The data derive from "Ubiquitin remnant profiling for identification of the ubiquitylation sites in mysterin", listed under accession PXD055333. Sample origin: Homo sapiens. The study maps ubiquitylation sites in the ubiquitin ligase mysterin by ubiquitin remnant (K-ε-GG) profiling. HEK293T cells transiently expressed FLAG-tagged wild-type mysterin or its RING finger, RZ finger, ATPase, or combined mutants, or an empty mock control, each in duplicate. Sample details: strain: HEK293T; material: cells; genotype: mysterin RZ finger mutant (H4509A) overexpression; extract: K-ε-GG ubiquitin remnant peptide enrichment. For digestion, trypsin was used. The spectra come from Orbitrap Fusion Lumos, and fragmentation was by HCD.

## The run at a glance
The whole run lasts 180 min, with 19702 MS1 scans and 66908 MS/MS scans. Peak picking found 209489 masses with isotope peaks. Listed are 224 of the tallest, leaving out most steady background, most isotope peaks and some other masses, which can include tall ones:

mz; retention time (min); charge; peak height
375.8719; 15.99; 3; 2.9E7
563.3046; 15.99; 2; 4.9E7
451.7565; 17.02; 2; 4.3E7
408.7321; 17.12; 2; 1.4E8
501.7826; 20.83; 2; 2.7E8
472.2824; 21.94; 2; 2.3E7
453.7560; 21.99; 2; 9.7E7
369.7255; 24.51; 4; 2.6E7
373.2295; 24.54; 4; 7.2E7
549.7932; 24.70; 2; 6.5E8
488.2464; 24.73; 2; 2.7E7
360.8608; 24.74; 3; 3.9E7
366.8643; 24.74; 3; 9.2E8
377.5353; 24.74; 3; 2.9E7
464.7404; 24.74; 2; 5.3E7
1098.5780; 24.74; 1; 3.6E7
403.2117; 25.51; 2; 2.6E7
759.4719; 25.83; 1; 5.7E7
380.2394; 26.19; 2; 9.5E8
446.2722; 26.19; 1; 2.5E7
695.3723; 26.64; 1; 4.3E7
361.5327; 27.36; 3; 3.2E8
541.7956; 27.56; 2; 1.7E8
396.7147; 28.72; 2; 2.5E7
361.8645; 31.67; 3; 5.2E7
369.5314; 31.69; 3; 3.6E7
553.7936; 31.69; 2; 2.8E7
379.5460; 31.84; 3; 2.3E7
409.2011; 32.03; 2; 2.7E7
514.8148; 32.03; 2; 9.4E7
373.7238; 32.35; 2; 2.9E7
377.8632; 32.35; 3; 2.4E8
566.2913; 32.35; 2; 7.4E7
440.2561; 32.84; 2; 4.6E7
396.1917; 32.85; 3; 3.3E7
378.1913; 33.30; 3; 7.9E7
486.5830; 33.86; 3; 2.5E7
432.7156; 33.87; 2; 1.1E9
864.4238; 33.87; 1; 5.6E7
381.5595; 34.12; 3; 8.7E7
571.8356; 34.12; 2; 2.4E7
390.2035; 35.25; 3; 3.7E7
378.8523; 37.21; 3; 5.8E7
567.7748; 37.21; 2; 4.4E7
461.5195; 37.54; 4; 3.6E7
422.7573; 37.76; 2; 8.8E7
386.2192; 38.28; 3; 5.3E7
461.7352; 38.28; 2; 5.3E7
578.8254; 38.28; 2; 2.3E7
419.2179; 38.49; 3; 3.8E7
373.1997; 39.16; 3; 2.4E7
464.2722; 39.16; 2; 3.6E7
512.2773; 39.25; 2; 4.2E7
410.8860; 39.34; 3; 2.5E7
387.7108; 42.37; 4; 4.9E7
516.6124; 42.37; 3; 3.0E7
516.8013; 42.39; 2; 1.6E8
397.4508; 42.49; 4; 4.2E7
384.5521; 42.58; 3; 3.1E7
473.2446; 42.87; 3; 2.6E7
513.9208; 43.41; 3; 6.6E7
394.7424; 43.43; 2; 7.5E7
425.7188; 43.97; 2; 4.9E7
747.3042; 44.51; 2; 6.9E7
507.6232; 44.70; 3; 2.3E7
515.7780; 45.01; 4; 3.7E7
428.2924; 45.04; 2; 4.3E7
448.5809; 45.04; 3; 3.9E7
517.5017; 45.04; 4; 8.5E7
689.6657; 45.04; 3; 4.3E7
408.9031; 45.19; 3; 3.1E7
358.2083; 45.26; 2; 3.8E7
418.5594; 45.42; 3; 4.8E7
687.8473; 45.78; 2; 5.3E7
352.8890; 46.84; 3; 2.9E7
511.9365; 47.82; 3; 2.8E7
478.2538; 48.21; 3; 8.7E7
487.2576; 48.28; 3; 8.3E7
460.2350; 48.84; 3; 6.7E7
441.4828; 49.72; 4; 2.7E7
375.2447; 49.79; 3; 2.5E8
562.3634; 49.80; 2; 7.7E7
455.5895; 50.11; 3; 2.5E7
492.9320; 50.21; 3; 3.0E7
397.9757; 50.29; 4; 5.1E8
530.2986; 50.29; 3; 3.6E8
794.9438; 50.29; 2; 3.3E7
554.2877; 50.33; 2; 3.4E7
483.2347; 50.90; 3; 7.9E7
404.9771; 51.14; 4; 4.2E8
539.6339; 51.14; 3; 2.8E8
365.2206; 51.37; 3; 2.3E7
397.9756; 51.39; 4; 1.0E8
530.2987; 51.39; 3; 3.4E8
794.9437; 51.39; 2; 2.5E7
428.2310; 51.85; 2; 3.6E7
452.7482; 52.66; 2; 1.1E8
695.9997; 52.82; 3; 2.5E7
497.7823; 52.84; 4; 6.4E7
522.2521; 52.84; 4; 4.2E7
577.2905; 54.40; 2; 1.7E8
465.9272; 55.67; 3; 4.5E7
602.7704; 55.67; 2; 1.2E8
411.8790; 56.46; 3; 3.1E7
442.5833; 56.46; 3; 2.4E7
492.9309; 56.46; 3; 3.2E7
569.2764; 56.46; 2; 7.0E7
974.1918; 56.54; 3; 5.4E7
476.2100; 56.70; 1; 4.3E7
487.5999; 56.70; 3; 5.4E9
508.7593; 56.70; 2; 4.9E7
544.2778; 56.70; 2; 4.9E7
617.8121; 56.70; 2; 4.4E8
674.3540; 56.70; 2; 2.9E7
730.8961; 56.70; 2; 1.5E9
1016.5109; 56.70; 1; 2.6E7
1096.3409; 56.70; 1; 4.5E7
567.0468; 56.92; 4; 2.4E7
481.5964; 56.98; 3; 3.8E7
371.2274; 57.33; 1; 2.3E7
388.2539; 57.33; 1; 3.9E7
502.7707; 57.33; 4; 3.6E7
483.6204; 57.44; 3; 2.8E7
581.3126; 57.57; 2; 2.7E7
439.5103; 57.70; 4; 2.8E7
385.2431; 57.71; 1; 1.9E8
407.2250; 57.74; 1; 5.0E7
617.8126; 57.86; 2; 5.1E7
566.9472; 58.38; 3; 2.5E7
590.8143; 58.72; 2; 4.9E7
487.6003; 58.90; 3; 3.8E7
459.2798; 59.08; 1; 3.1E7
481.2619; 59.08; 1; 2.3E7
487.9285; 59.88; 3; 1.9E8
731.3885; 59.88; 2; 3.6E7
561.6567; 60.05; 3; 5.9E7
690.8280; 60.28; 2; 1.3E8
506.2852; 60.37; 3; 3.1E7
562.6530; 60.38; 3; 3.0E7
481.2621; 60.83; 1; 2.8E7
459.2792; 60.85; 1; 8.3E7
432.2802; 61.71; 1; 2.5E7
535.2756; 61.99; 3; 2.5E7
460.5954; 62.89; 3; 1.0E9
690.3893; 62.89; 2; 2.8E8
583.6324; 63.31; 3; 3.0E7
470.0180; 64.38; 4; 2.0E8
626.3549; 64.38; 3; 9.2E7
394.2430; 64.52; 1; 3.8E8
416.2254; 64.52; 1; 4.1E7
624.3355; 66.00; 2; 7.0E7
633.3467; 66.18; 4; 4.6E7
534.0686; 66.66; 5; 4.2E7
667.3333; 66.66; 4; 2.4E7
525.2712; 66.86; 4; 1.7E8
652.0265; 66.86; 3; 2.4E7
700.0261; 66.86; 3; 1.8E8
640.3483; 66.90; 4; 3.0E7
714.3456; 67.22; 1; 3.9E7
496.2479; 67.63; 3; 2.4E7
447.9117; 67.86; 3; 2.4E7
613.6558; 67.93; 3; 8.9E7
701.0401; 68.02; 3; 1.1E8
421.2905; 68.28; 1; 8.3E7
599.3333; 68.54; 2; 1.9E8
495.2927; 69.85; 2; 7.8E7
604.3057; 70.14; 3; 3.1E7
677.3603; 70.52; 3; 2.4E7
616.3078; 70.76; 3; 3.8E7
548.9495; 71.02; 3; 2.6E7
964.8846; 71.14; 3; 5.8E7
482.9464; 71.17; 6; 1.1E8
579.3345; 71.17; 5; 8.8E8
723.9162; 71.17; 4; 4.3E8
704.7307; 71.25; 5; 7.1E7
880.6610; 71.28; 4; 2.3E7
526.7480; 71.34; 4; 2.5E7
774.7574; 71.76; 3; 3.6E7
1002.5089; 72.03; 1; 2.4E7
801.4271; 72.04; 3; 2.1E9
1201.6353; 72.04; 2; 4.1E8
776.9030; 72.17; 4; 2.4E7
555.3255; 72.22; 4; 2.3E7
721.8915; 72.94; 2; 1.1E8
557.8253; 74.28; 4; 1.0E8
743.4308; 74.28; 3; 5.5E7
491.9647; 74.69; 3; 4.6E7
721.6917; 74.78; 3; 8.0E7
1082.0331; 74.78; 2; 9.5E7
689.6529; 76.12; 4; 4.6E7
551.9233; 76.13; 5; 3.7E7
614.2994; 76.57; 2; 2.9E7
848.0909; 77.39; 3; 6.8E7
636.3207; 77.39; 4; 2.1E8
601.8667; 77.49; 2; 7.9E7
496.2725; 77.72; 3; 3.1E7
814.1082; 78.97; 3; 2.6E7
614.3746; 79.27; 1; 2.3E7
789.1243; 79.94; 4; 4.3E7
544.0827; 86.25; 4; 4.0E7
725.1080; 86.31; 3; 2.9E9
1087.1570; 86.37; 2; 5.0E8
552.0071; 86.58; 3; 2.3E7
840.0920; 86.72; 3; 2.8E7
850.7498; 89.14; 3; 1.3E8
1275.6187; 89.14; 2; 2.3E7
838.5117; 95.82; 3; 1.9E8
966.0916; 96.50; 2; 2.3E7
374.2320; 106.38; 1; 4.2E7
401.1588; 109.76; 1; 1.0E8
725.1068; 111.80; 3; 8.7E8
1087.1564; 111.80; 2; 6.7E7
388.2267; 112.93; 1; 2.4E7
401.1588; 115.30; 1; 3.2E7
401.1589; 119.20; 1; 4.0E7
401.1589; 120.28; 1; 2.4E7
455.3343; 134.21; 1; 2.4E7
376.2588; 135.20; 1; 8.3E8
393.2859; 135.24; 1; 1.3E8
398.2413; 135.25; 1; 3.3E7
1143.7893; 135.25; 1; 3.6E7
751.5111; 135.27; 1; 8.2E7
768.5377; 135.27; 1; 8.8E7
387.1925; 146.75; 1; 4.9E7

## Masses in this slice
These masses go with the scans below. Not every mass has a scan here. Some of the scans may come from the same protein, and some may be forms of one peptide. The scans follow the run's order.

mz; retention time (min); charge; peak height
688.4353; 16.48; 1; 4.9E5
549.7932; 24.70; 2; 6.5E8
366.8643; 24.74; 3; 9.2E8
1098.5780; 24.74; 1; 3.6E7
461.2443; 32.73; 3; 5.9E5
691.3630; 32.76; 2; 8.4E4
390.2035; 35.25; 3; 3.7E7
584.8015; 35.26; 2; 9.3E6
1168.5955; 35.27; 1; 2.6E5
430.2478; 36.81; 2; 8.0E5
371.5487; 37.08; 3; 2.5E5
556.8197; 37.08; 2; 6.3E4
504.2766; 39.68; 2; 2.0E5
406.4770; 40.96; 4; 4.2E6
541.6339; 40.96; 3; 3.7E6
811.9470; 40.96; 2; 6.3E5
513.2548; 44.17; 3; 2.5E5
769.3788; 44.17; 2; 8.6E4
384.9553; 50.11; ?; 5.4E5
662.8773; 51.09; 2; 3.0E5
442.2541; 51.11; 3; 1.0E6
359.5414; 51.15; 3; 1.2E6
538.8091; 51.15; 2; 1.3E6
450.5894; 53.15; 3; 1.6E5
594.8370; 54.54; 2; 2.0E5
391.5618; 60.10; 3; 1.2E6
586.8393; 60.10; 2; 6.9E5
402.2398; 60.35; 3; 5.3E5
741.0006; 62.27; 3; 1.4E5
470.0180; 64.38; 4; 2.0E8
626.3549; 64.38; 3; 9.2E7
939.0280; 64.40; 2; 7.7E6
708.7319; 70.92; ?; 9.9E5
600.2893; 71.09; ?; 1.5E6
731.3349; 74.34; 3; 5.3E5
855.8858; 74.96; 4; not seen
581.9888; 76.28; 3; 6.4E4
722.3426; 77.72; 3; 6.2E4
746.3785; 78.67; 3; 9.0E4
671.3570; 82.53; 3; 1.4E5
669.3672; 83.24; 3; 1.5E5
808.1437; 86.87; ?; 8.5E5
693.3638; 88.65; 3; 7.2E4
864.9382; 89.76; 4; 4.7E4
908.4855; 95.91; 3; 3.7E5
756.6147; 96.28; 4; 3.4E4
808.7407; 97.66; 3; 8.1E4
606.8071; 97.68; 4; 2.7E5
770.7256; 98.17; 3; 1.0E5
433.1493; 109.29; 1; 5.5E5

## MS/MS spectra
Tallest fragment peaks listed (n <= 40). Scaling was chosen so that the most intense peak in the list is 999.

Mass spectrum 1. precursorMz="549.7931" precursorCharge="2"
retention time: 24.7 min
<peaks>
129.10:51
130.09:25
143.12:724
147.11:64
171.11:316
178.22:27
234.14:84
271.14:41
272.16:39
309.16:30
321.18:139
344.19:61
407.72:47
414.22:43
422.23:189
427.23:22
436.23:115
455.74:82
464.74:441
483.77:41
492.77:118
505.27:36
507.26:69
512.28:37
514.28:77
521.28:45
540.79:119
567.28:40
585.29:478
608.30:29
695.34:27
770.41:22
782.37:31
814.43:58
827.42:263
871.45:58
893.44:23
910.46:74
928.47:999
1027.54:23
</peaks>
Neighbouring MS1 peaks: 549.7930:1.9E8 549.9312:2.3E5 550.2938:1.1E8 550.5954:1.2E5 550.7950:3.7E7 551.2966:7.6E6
Assigned peaks:
y1-H2O 129.10
y1-NH3 130.09
a2 143.12
y1 147.11
b2 171.11
y2 234.14
b3 272.16
y3 321.18
internal TK[GG] 344.19
y6++ 414.22
y4 422.23
y7-H2O++ 455.74
y7++ 464.74
y8-H2O++ 505.27
internal TK[GG]Y 507.26
y8++ 514.28
p-H2O++ 540.79
y5-H2O 567.28
y5 585.29
internal TK[GG]YT 608.30
y6 827.42
y7-H2O 910.46
y7 928.47
y8 1027.54
Possible identities:
  AVTK[GG]YTSSK 99%

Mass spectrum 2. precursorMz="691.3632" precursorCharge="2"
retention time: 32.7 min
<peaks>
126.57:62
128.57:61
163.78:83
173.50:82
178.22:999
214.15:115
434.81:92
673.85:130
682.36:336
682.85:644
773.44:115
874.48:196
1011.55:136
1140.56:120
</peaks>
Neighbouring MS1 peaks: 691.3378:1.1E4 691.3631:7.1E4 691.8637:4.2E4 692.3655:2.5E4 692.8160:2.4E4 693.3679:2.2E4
Assigned peaks:
a2 214.15
p-H2O++ 682.36
p-NH3++ 682.85
y5 773.44
y6 874.48
y7 1011.55
y8 1140.56
Possible identities:
  QIEHTLNEK[GG]R 90%

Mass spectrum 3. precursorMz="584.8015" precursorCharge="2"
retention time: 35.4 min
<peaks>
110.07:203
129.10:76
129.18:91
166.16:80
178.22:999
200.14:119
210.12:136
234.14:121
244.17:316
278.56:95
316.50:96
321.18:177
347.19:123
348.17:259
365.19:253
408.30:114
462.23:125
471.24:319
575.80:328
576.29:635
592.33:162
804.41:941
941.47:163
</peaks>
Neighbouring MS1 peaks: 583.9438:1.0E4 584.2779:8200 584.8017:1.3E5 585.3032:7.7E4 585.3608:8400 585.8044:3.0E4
Assigned peaks:
imm H 110.07
y1-H2O 129.10
a2 200.14
b2-H2O 210.12
y2 234.14
y3 321.18
b3-H2O 347.19
b3-NH3 348.17
b3 365.19
y9-H2O++ 462.23
y9++ 471.24
p-H2O++ 575.80
p-NH3++ 576.29
y6 592.33
y8 804.41
y9 941.47
Possible identities:
  QVHPDTGISSK 99%

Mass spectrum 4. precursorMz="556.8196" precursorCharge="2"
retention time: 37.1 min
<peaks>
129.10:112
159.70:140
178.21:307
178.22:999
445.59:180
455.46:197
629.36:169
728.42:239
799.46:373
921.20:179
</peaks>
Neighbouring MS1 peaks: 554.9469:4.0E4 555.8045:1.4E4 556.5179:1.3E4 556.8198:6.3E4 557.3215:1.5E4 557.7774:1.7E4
Assigned peaks:
y5 629.36
y6 728.42
y7 799.46
Possible identities:
  AK[GG]AVVAFHR 90%

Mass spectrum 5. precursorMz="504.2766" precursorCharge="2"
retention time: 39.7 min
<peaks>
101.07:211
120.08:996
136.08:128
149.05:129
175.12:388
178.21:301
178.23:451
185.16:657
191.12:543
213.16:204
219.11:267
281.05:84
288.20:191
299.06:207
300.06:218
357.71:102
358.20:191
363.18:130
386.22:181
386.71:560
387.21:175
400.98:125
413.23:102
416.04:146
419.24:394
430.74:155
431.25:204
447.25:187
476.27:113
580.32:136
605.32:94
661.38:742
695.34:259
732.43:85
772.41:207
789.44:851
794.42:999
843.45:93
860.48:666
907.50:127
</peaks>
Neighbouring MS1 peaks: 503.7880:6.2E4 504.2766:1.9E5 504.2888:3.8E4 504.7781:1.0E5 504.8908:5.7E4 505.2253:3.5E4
Assigned peaks:
imm Q 101.07
imm F 120.08
y1 175.12
a2 191.12
b2 219.11
y2 288.20
y5-NH3++ 386.71
y3 419.24
y6++ 430.74
y4 661.38
y5-NH3 772.41
y5 789.44
y6-NH3 843.45
y6 860.48
Possible identities:
  FAQK[GG]MLR 99%

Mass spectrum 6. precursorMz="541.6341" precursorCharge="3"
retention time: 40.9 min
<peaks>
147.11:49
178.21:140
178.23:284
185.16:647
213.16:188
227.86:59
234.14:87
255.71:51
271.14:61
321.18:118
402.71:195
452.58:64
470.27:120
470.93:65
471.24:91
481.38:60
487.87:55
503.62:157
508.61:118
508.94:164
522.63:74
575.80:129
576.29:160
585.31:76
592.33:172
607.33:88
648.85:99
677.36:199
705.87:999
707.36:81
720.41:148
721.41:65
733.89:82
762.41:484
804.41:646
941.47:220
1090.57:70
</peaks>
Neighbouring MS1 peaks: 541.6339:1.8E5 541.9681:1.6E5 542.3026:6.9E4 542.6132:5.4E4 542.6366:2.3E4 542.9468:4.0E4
Against scan 3, the neutral mass is about 454.29 Da heavier. Recurring here: that scan's y2, y3, y6, y8, y9 and y9++.
Assigned peaks:
y1 147.11
a2 185.16
b2 213.16
y2 234.14
y3 321.18
y8++ 402.71
internal K[GG]QV 470.27
y9++ 471.24
y13+++ 508.61
y13+++ isotope 508.94
y11-H2O++ 575.80
y11-NH3++ 576.29
y6 592.33
internal K[GG]QVH 607.33
y12++ 705.87
y7 707.36
y13++ 762.41
y8 804.41
y9 941.47
Possible identities:
  VLK[GG]QVHPDTGISSK 99%

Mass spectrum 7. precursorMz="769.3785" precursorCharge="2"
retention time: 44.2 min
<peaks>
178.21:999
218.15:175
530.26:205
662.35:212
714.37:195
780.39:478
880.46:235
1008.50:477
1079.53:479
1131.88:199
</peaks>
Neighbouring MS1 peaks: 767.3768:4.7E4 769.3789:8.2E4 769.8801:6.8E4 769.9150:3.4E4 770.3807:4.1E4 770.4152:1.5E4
Assigned peaks:
y2 218.15
b4 530.26
y7 780.39
y9 1008.50
Possible identities:
  TDK[GG]AEVVNGYEAK 90%

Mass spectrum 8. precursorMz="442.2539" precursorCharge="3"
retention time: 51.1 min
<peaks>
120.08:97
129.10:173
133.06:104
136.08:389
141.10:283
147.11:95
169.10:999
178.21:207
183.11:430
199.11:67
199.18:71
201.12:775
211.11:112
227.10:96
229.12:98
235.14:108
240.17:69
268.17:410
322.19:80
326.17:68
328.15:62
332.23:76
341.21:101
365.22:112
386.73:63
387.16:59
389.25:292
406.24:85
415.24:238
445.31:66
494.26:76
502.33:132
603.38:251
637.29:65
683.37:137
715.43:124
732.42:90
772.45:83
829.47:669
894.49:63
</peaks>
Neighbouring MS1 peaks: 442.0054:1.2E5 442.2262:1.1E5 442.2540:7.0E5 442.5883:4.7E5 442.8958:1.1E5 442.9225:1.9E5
Assigned peaks:
y1-H2O 129.10
y1 147.11
a2 201.12
b2-H2O 211.11
b2 229.12
internal VPA 268.17
b3 326.17
internal PET 328.15
internal PAVP 365.22
y2 389.25
y6-H2O++ 406.24
y6++ 415.24
internal PAVPE 494.26
y3 502.33
y4 603.38
internal PETLK[GG] 683.37
y5 732.42
y6 829.47
Possible identities:
  EVPAVPETLK[GG]K 99%

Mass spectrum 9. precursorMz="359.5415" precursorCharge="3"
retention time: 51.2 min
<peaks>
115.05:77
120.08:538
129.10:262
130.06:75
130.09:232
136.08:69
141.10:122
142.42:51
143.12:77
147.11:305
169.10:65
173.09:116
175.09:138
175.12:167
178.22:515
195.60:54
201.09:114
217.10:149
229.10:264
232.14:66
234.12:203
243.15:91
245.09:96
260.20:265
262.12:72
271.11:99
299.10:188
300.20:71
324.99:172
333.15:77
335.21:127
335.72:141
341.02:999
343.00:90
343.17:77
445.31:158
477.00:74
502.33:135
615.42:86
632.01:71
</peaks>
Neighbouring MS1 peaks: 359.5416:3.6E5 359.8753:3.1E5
Assigned peaks:
imm F 120.08
y1-H2O 129.10
y1-NH3 130.09
y1 147.11
a2 234.12
b2-NH3 245.09
y2 260.20
b2 262.12
b3 333.15
y3 502.33
y4 615.42
Possible identities:
  NFAELK[GG]IK 99%

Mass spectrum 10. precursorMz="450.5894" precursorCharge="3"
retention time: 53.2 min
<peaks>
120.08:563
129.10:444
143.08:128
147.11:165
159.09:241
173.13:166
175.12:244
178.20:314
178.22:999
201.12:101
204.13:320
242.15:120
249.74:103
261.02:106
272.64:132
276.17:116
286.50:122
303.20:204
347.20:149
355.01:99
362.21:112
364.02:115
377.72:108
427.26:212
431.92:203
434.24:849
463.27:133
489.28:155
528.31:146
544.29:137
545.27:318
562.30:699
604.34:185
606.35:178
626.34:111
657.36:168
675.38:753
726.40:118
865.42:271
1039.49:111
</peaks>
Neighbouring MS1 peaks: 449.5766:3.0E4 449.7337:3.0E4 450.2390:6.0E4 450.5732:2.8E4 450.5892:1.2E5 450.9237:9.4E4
Assigned peaks:
imm F 120.08
y1 175.12
internal LQ 242.15
y5-H2O++ 272.64
y2 276.17
y3 347.20
internal ITF 362.21
b3 427.26
y4 434.24
b4 528.31
y5-H2O 544.29
y5-NH3 545.27
y5 562.30
b5 675.38
Possible identities:
  K[GG]AITFLQSATR 99%

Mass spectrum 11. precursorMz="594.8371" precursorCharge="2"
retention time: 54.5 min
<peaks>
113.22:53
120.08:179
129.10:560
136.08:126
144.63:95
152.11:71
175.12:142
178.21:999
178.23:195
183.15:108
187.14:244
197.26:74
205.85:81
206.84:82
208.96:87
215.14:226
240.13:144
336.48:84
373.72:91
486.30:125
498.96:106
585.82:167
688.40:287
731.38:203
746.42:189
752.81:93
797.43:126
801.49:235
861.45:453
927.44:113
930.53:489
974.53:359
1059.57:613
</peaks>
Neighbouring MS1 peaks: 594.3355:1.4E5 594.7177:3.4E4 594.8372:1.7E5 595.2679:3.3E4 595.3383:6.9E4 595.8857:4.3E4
Assigned peaks:
y1-H2O 129.10
a2 187.14
b2 215.14
y5++ 373.72
y3 486.30
p-H2O++ 585.82
y5 746.42
y6 861.45
y7 974.53
Possible identities:
  LTLDLM[Oxidation]K[GG]PK 80%
  LTLDLM[Oxidation]KPK[GG] 5%
The doubt is over which residue is modified.
Probable co-eluting peptide: KEELTLEGIR, 2+, precursor 594.34. Ions: y1 175.12, y6 688.40, y7 801.49, y8 930.53, y9 1059.57

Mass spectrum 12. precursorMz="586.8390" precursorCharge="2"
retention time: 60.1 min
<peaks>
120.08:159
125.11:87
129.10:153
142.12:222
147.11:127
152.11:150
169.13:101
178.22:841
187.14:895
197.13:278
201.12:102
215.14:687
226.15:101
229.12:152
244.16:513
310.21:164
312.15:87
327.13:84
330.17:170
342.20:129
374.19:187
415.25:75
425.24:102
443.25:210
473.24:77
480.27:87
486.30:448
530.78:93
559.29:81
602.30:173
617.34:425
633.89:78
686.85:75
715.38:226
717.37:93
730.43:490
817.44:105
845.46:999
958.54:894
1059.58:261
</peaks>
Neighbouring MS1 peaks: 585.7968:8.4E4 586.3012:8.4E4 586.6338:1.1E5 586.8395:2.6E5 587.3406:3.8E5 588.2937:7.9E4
Assigned peaks:
y1-H2O 129.10
y1 147.11
a2 187.14
b2-H2O 197.13
internal LD-CO 201.12
b2 215.14
y2-H2O 226.15
internal LD 229.12
y2 244.16
b3-H2O 310.21
internal TLD-H2O 312.15
internal TLD 330.17
internal LDL 342.20
internal MK[GG] 374.19
a4 415.25
b4-H2O 425.24
b4 443.25
internal LDLM 473.24
y3 486.30
internal DLMK[GG] 602.30
y4 617.34
y5 730.43
y6 845.46
y7 958.54
y8 1059.58
Possible identities:
  LTLDLMK[GG]PK 99%

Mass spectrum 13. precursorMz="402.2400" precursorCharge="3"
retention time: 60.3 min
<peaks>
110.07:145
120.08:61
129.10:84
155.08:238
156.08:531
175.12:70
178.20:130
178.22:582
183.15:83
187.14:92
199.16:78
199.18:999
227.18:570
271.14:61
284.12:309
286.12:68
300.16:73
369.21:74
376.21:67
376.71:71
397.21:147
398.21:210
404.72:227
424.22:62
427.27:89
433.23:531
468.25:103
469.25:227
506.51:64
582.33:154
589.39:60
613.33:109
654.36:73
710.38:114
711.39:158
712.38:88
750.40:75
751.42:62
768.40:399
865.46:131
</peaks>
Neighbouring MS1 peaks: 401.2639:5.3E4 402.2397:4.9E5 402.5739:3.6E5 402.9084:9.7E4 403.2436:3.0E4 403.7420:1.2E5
Assigned peaks:
imm H 110.07
internal PG 155.08
y1 156.08
a2 199.18
b2 227.18
internal PGE 284.12
internal GEL 300.16
internal LPGE 397.21
y2 398.21
y7-H2O++ 424.22
internal LAK[GG] 427.27
y7++ 433.23
internal PGELA 468.25
y3 469.25
y4 582.33
internal PGELAK[GG] 710.38
y6 768.40
y7 865.46
Possible identities:
  LLLPGELAK[GG]H 99%

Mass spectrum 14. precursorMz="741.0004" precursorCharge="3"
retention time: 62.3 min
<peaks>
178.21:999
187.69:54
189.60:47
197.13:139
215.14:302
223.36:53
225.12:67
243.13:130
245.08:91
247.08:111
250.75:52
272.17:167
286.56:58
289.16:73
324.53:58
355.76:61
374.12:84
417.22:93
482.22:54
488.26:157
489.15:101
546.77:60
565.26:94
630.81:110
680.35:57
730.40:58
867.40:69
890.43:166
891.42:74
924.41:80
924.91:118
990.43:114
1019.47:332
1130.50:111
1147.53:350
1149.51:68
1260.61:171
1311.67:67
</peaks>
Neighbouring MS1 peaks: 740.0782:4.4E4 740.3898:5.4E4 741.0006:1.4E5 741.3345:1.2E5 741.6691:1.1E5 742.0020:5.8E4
Assigned peaks:
a2 215.14
b2-H2O 225.12
b2 243.13
internal DE 245.08
internal MD 247.08
y2 289.16
internal DEE 374.12
y3 417.22
y4 488.26
y8-H2O++ 565.26
y9++ 630.81
y10++ 680.35
y5 730.40
y6 890.43
y14++ 924.41
y14++ isotope 924.91
y7 1019.47
y8-NH3 1130.50
y8 1147.53
y9 1260.61
Possible identities:
  ELMDEEDVLQEC[Carbamidomethyl]K[GG]AQNR 99%

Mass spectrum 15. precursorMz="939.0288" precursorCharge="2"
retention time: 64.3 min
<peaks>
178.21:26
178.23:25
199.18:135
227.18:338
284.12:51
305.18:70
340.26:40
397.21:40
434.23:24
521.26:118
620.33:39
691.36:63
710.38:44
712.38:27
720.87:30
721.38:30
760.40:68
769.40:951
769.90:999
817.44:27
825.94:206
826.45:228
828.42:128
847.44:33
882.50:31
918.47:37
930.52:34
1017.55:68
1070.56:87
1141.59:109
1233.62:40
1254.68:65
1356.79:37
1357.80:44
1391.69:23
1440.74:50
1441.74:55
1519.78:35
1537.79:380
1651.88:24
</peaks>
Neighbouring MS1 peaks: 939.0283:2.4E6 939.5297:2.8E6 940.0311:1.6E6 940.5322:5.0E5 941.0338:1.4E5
Relative to scan 13, this peptide measures about 672.34 Da heavier. The peaks in common include scan 13's b2. Moved by the same mass: that scan's y1 to 828.42 (y8 here), y2 to 1070.56 (y9 here), y3 to 1141.59 (y10 here), y4 to 1254.68 (y11 here), y6 to 1440.74 (y13 here).
Assigned peaks:
a2 199.18
b2 227.18
internal PGE 284.12
y3 305.18
b3 340.26
internal LPGE 397.21
y4 434.23
y5 521.26
y6 620.33
y7 691.36
internal PGELAK[GG] 710.38
y13++ 720.87
y13++ isotope 721.38
y14-H2O++ 760.40
y14++ 769.40
y14++ isotope 769.90
y15-NH3++ 817.44
y15++ 825.94
y15++ isotope 826.45
y8 828.42
y16++ 882.50
p-NH3++ 930.52
y9 1070.56
y10 1141.59
y11 1254.68
b12 1356.79
b12 isotope 1357.80
y13 1440.74
y13 isotope 1441.74
y14-H2O 1519.78
y14 1537.79
Possible identities:
  LLLPGELAK[GG]HAVSEGTK 99%

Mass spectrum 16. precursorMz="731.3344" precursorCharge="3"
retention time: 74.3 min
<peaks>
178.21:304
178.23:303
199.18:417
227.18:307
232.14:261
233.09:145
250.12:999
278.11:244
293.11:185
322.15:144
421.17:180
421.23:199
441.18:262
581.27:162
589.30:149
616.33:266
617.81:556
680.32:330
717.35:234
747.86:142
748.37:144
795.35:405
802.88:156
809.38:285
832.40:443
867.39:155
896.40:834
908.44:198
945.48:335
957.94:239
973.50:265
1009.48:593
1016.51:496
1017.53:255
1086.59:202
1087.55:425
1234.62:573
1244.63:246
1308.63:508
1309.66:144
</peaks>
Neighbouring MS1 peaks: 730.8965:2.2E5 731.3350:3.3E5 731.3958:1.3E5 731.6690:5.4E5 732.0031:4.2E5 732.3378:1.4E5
Assigned peaks:
a2 250.12
b2 278.11
internal YE 293.11
y2 322.15
internal YEQ 421.17
y3 421.23
b3 441.18
y5-CH4SO 616.33
y5 680.32
y11++ 747.86
y6 795.35
y12-H2O++ 802.88
y7-CH4SO 832.40
y13-H2O++ 867.39
y7 896.40
y14++ 957.94
y8 1009.48
y9-NH3 1234.62
y10 1308.63
Possible identities:
  NYYEQWGK[GG]LTDC[Carbamidomethyl]VVM[Oxidation]R 99%

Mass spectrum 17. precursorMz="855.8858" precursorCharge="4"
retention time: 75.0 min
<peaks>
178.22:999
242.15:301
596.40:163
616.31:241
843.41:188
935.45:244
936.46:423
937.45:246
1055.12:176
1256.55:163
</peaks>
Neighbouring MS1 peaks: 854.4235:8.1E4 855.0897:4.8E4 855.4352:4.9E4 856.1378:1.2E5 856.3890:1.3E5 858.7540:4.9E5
Assigned peaks:
b2 242.15
y5 616.31
y13++ 843.41
y8 935.45
y14++ 936.46
Possible identities:
  IQQFDDGGSDEEDIWEEK[GG]HIAFTPESQR 60%

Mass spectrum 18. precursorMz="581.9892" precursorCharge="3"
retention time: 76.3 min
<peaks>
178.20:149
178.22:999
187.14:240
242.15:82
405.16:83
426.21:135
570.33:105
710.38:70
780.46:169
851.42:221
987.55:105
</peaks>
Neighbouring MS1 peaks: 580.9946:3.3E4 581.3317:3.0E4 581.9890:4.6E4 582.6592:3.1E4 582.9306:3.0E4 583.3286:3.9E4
Assigned peaks:
y7++ 426.21
b4 570.33
b6 780.46
y7 851.42
Possible identities:
  LK[GG]DVPLLPSLDYEK 60%

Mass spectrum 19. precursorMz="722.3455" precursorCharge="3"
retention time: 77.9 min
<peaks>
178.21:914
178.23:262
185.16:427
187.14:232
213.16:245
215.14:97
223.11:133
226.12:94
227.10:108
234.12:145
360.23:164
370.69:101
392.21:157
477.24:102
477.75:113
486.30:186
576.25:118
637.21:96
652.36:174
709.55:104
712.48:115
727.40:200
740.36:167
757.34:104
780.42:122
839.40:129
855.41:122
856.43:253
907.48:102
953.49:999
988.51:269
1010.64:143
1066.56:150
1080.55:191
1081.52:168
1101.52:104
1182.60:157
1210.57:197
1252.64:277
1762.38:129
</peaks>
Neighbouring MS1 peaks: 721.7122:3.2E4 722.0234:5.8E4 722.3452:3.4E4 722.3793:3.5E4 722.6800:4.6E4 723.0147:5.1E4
Assigned peaks:
a2 185.16
b2 213.16
y6++ 477.24
y6++ isotope 477.75
y4 727.40
y11-NH3++ 757.34
y5-NH3 839.40
y5 856.43
y6 953.49
y7 1066.56
y9 1252.64
Possible identities:
  VISYGDDYADLPEYFK[GG]R 90%

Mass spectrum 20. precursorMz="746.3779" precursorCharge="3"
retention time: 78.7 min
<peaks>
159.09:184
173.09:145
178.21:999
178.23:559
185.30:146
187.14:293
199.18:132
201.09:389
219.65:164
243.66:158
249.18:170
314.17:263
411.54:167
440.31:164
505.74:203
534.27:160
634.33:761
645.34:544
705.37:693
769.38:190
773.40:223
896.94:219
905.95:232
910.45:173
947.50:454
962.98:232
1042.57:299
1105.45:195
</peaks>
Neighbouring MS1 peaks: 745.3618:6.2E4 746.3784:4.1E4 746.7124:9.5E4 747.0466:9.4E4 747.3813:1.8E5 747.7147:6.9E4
Assigned peaks:
a2 173.09
b2 201.09
b3 314.17
y5 634.33
y6 705.37
y13++ 769.38
y16-H2O++ 896.94
y16++ 905.95
y7 947.50
y8-H2O 1042.57
Possible identities:
  EALLGDTGTGDFLK[GG]APQSFR 90%

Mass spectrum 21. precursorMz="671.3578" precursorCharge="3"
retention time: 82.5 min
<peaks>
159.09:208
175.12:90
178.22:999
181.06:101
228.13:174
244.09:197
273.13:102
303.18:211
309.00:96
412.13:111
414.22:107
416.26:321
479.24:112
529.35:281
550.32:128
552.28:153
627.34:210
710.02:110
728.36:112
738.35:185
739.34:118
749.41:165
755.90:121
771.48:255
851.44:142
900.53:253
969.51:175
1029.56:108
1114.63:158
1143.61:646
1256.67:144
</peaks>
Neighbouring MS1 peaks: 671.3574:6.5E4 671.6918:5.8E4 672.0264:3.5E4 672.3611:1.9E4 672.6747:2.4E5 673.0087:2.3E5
Assigned peaks:
imm W 159.09
y1 175.12
internal LN 228.13
b2 244.09
y2 303.18
internal LNW 414.22
y3 416.26
y4 529.35
b5-H2O 552.28
b6-H2O 738.35
b6-NH3 739.34
y5 771.48
b7-H2O 851.44
y6 900.53
y7 1029.56
y8 1143.61
Possible identities:
  QDVLNWLNEEK[GG]IIQR 99%

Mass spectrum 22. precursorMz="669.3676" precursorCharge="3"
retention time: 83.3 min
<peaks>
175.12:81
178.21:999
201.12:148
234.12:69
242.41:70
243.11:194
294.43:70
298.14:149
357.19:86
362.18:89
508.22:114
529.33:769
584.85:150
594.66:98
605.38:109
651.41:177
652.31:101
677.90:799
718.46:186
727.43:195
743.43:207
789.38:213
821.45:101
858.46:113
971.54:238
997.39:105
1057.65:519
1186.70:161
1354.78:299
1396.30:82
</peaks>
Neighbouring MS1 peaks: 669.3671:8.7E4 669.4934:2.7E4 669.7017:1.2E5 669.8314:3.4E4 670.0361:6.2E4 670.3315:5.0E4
Assigned peaks:
y1 175.12
b3 243.11
internal PAE 298.14
y8++ 529.33
y9-H2O++ 584.85
y5 605.38
b6 652.31
y11++ 677.90
y6 718.46
y12++ 727.43
y8 1057.65
y9 1186.70
y11 1354.78
Possible identities:
  AGNFYVPAEPK[GG]LAFVIR 99%

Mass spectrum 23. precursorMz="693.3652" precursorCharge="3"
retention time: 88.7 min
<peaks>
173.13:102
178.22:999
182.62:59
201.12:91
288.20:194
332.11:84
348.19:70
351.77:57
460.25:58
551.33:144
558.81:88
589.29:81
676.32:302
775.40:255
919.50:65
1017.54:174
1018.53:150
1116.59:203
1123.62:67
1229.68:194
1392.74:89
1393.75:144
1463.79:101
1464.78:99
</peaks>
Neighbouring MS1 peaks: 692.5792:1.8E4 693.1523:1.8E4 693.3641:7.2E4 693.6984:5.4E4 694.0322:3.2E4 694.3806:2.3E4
Assigned peaks:
a2 173.13
b2 201.12
y2 288.20
internal IAY 348.19
y4 460.25
y9++ 558.81
y5 589.29
y6 676.32
y7 775.40
y8 1017.54
y9 1116.59
y10 1229.68
y11 1392.74
y11 isotope 1393.75
y12 1463.79
Possible identities:
  ISDEGIAYLVK[GG]VSEGDLR 99%

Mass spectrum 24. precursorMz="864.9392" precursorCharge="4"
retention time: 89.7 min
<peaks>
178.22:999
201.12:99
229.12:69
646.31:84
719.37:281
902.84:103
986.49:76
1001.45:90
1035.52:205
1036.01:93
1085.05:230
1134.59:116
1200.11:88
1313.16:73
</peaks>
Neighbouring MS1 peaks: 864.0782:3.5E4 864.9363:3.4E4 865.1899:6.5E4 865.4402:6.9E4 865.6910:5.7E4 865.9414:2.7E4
Assigned peaks:
a2 201.12
b2 229.12
y5 719.37
b19++ 1035.52
b20++ 1085.05
b21++ 1134.59
b24++ 1313.16
Possible identities:
  DLIDEGHAATQLVNQLHDVVVENNLSDK[GG]QK 55%
  DLIDEGHAATQLVNQLHDVVVENNLSDKQK[GG] 5%
The doubt is over which residue is modified.

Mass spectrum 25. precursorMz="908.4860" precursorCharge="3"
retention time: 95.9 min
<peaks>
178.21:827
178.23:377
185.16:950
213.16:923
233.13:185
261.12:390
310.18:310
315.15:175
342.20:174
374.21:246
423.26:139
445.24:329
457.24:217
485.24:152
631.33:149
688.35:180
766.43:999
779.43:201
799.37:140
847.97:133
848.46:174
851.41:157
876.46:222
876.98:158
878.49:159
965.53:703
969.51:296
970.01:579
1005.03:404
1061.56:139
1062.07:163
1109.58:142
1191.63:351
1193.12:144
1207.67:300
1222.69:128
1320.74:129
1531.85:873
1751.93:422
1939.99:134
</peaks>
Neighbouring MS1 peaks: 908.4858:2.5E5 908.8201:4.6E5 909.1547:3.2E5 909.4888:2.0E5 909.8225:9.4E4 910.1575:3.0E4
Assigned peaks:
a2 185.16
b2 213.16
internal PY-CO 233.13
internal PY 261.12
y2 310.18
internal AWG 315.15
b3 342.20
internal PYI 374.21
y3 423.26
internal PYIA 445.24
internal PYIAW 631.33
internal PYIAWG 688.35
y12++ 766.43
y6 779.43
y13++ 847.97
y14++ 876.46
y7 878.49
y8 965.53
y15++ 969.51
y15++ isotope 970.01
y16++ 1005.03
y17++ 1061.56
y19++ 1191.63
y9 1207.67
y10 1320.74
y12 1531.85
y14 1751.93
Possible identities:
  IVEPYIAWGYPNLK[GG]SVNELIYK 99%

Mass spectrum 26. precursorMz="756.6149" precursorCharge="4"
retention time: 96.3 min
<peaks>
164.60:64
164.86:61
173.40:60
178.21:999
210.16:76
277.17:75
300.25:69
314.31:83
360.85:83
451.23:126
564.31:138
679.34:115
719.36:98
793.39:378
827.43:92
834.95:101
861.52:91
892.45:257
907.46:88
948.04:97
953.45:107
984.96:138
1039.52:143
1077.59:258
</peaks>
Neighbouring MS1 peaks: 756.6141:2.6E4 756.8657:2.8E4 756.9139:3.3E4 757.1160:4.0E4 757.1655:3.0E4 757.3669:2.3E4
Assigned peaks:
y3 451.23
y5 679.34
y6 793.39
y7 892.45
y8 1039.52
Possible identities:
  QVHPDTGISSK[GG]AMGIM[Oxidation]NSFVNDIFER 30%
  QVHPDTGISSK[GG]AM[Oxidation]GIMNSFVNDIFER 30%
The doubt is over which residue is modified.

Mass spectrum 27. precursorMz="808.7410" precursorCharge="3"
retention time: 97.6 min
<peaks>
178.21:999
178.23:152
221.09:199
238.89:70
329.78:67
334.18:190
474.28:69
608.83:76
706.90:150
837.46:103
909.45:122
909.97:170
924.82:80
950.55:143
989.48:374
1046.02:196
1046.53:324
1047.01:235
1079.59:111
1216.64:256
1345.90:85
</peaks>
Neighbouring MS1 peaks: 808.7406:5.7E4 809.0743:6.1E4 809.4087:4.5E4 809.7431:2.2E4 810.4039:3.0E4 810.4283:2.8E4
Assigned peaks:
b2 221.09
b3 334.18
y3 474.28
y9++ 608.83
y6 837.46
y14++ 909.45
y7 950.55
y15++ 989.48
y16++ 1046.02
y16++ isotope 1046.53
y8 1079.59
y9 1216.64
Possible identities:
  YGIIC[Carbamidomethyl]MEDLIHEIYTVGK[GG]R 99%

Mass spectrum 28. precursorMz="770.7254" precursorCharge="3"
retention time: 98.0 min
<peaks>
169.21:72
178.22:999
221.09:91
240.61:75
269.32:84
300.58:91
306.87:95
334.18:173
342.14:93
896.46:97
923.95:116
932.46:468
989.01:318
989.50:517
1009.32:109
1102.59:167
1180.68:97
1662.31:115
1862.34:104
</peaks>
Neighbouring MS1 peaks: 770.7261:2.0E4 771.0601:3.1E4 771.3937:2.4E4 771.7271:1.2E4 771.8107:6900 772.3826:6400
Compared with scan 27, this peptide measures about 114.05 Da lighter. Shared peaks include that scan's b2 and b3. Moved by the same mass, divided by the ion's charge: that scan's y9 to 1102.59, y15++ to 932.46, y16++ to 989.01.
Assigned peaks:
b2 221.09
b3 334.18
y15-NH3++ 923.95
y15++ 932.46
y16++ 989.01
y16++ isotope 989.50
y9 1102.59
Possible identities:
  YGIIC[Carbamidomethyl]MEDLIHEIYTVGKR 60%

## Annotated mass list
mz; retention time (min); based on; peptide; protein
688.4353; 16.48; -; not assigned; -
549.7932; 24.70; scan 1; AVTK[GG]YTSSK; H2BC5 (or a close relative)
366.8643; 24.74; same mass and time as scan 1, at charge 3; AVTK[GG]YTSSK; H2BC5 (or a close relative)
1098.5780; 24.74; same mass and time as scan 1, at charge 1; AVTK[GG]YTSSK; H2BC5 (or a close relative)
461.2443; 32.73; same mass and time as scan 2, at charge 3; QIEHTLNEK[GG]R; PRKACA (or a close relative)
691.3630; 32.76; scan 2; QIEHTLNEK[GG]R; PRKACA (or a close relative)
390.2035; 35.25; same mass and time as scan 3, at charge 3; QVHPDTGISSK; H2BC5 (or a close relative)
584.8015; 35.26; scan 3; QVHPDTGISSK; H2BC5 (or a close relative)
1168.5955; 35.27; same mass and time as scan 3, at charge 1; QVHPDTGISSK; H2BC5 (or a close relative)
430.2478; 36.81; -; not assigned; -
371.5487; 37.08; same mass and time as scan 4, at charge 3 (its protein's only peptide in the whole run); AK[GG]AVVAFHR; SIX1 (or a close relative) (rests on one peptide)
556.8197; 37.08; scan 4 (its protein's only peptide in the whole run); AK[GG]AVVAFHR; SIX1 (or a close relative) (rests on one peptide)
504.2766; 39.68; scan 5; FAQK[GG]MLR; RPL7
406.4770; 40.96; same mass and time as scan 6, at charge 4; VLK[GG]QVHPDTGISSK; H2BC5 (or a close relative)
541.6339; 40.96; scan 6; VLK[GG]QVHPDTGISSK; H2BC5 (or a close relative)
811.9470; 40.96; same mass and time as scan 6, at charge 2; VLK[GG]QVHPDTGISSK; H2BC5 (or a close relative)
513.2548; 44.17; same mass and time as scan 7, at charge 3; TDK[GG]AEVVNGYEAK; ANKRD13A
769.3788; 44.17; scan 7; TDK[GG]AEVVNGYEAK; ANKRD13A
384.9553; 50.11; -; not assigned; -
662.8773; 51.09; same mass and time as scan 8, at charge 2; EVPAVPETLK[GG]K; RPL7
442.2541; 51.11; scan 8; EVPAVPETLK[GG]K; RPL7
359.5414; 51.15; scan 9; NFAELK[GG]IK; RPL7
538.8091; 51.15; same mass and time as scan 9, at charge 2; NFAELK[GG]IK; RPL7
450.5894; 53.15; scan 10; K[GG]AITFLQSATR; RFC4
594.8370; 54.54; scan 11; LTLDLM[Oxidation]K[GG]PK (site uncertain); ANKRD13A
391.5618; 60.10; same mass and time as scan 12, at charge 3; LTLDLMK[GG]PK; ANKRD13A
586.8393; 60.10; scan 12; LTLDLMK[GG]PK; ANKRD13A
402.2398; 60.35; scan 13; LLLPGELAK[GG]H; H2BC5 (or a close relative)
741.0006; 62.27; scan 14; ELMDEEDVLQEC[Carbamidomethyl]K[GG]AQNR; PPP6R3
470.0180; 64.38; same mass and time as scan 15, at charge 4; LLLPGELAK[GG]HAVSEGTK; H2BC5 (or a close relative)
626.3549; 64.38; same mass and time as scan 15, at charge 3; LLLPGELAK[GG]HAVSEGTK; H2BC5 (or a close relative)
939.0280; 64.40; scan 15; LLLPGELAK[GG]HAVSEGTK; H2BC5 (or a close relative)
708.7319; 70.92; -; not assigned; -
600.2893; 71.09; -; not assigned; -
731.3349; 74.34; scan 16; NYYEQWGK[GG]LTDC[Carbamidomethyl]VVM[Oxidation]R; HNRNPA2B1
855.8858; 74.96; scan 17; IQQFDDGGSDEEDIWEEK[GG]HIAFTPESQR (uncertain); PPP6R3, if the peptide is right
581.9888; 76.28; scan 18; LK[GG]DVPLLPSLDYEK (uncertain); ARMC9, if the peptide is right
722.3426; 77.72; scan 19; VISYGDDYADLPEYFK[GG]R; FAM118B
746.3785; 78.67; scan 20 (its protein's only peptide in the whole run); EALLGDTGTGDFLK[GG]APQSFR; SLC33A1 (rests on one peptide)
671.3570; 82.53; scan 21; QDVLNWLNEEK[GG]IIQR; PPP6R3
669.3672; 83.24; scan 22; AGNFYVPAEPK[GG]LAFVIR; RPL7
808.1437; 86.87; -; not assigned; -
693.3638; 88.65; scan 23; ISDEGIAYLVK[GG]VSEGDLR; RFC4
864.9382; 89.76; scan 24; DLIDEGHAATQLVNQLHDVVVENNLSDK[GG]QK (uncertain); RFC4, if the peptide is right
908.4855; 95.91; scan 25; IVEPYIAWGYPNLK[GG]SVNELIYK; RPL7
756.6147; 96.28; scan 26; QVHPDTGISSK[GG]AMGIM[Oxidation]NSFVNDIFER (only a guess); H2BC5 (or a close relative), if the peptide is right
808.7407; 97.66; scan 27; YGIIC[Carbamidomethyl]MEDLIHEIYTVGK[GG]R; RPL7
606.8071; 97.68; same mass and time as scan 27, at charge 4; YGIIC[Carbamidomethyl]MEDLIHEIYTVGK[GG]R; RPL7
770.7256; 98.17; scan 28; YGIIC[Carbamidomethyl]MEDLIHEIYTVGKR (uncertain); RPL7, if the peptide is right
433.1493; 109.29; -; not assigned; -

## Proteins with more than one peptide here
- Scans 1, 3, 6, 13 and 15: 5 peptides of Histone H2B type 1-D (H2BC5, P58876). These scans cover residues 45-58 and 101-126 of its 126 residues. Each could also come from a close relative. Scan 26 may belong here too.
- Scans 5, 8, 9, 22, 25 and 27: 6 peptides of Large ribosomal subunit protein uL30 (RPL7, P18124). These scans cover residues 10-20, 24-31, 37-43, 78-94, 135-156 and 182-200 of its 248 residues. Scan 28 may belong here too.
- Scans 7, 11 and 12: 2 peptides of Ankyrin repeat domain-containing protein 13A (ANKRD13A, Q8IZ07). These scans cover residues 211-219 and 255-267 of its 590 residues.
- Scans 10 and 23: 2 peptides of Replication factor C subunit 4 (RFC4, P35249). These scans cover residues 222-250 of its 363 residues. Scan 24 may belong here too.
- Scans 14 and 21: 2 peptides of Serine/threonine-protein phosphatase 6 regulatory subunit 3 (PPP6R3, Q5H9R7). These scans cover residues 26-42 and 180-194 of its 873 residues. Scan 17 may belong here too.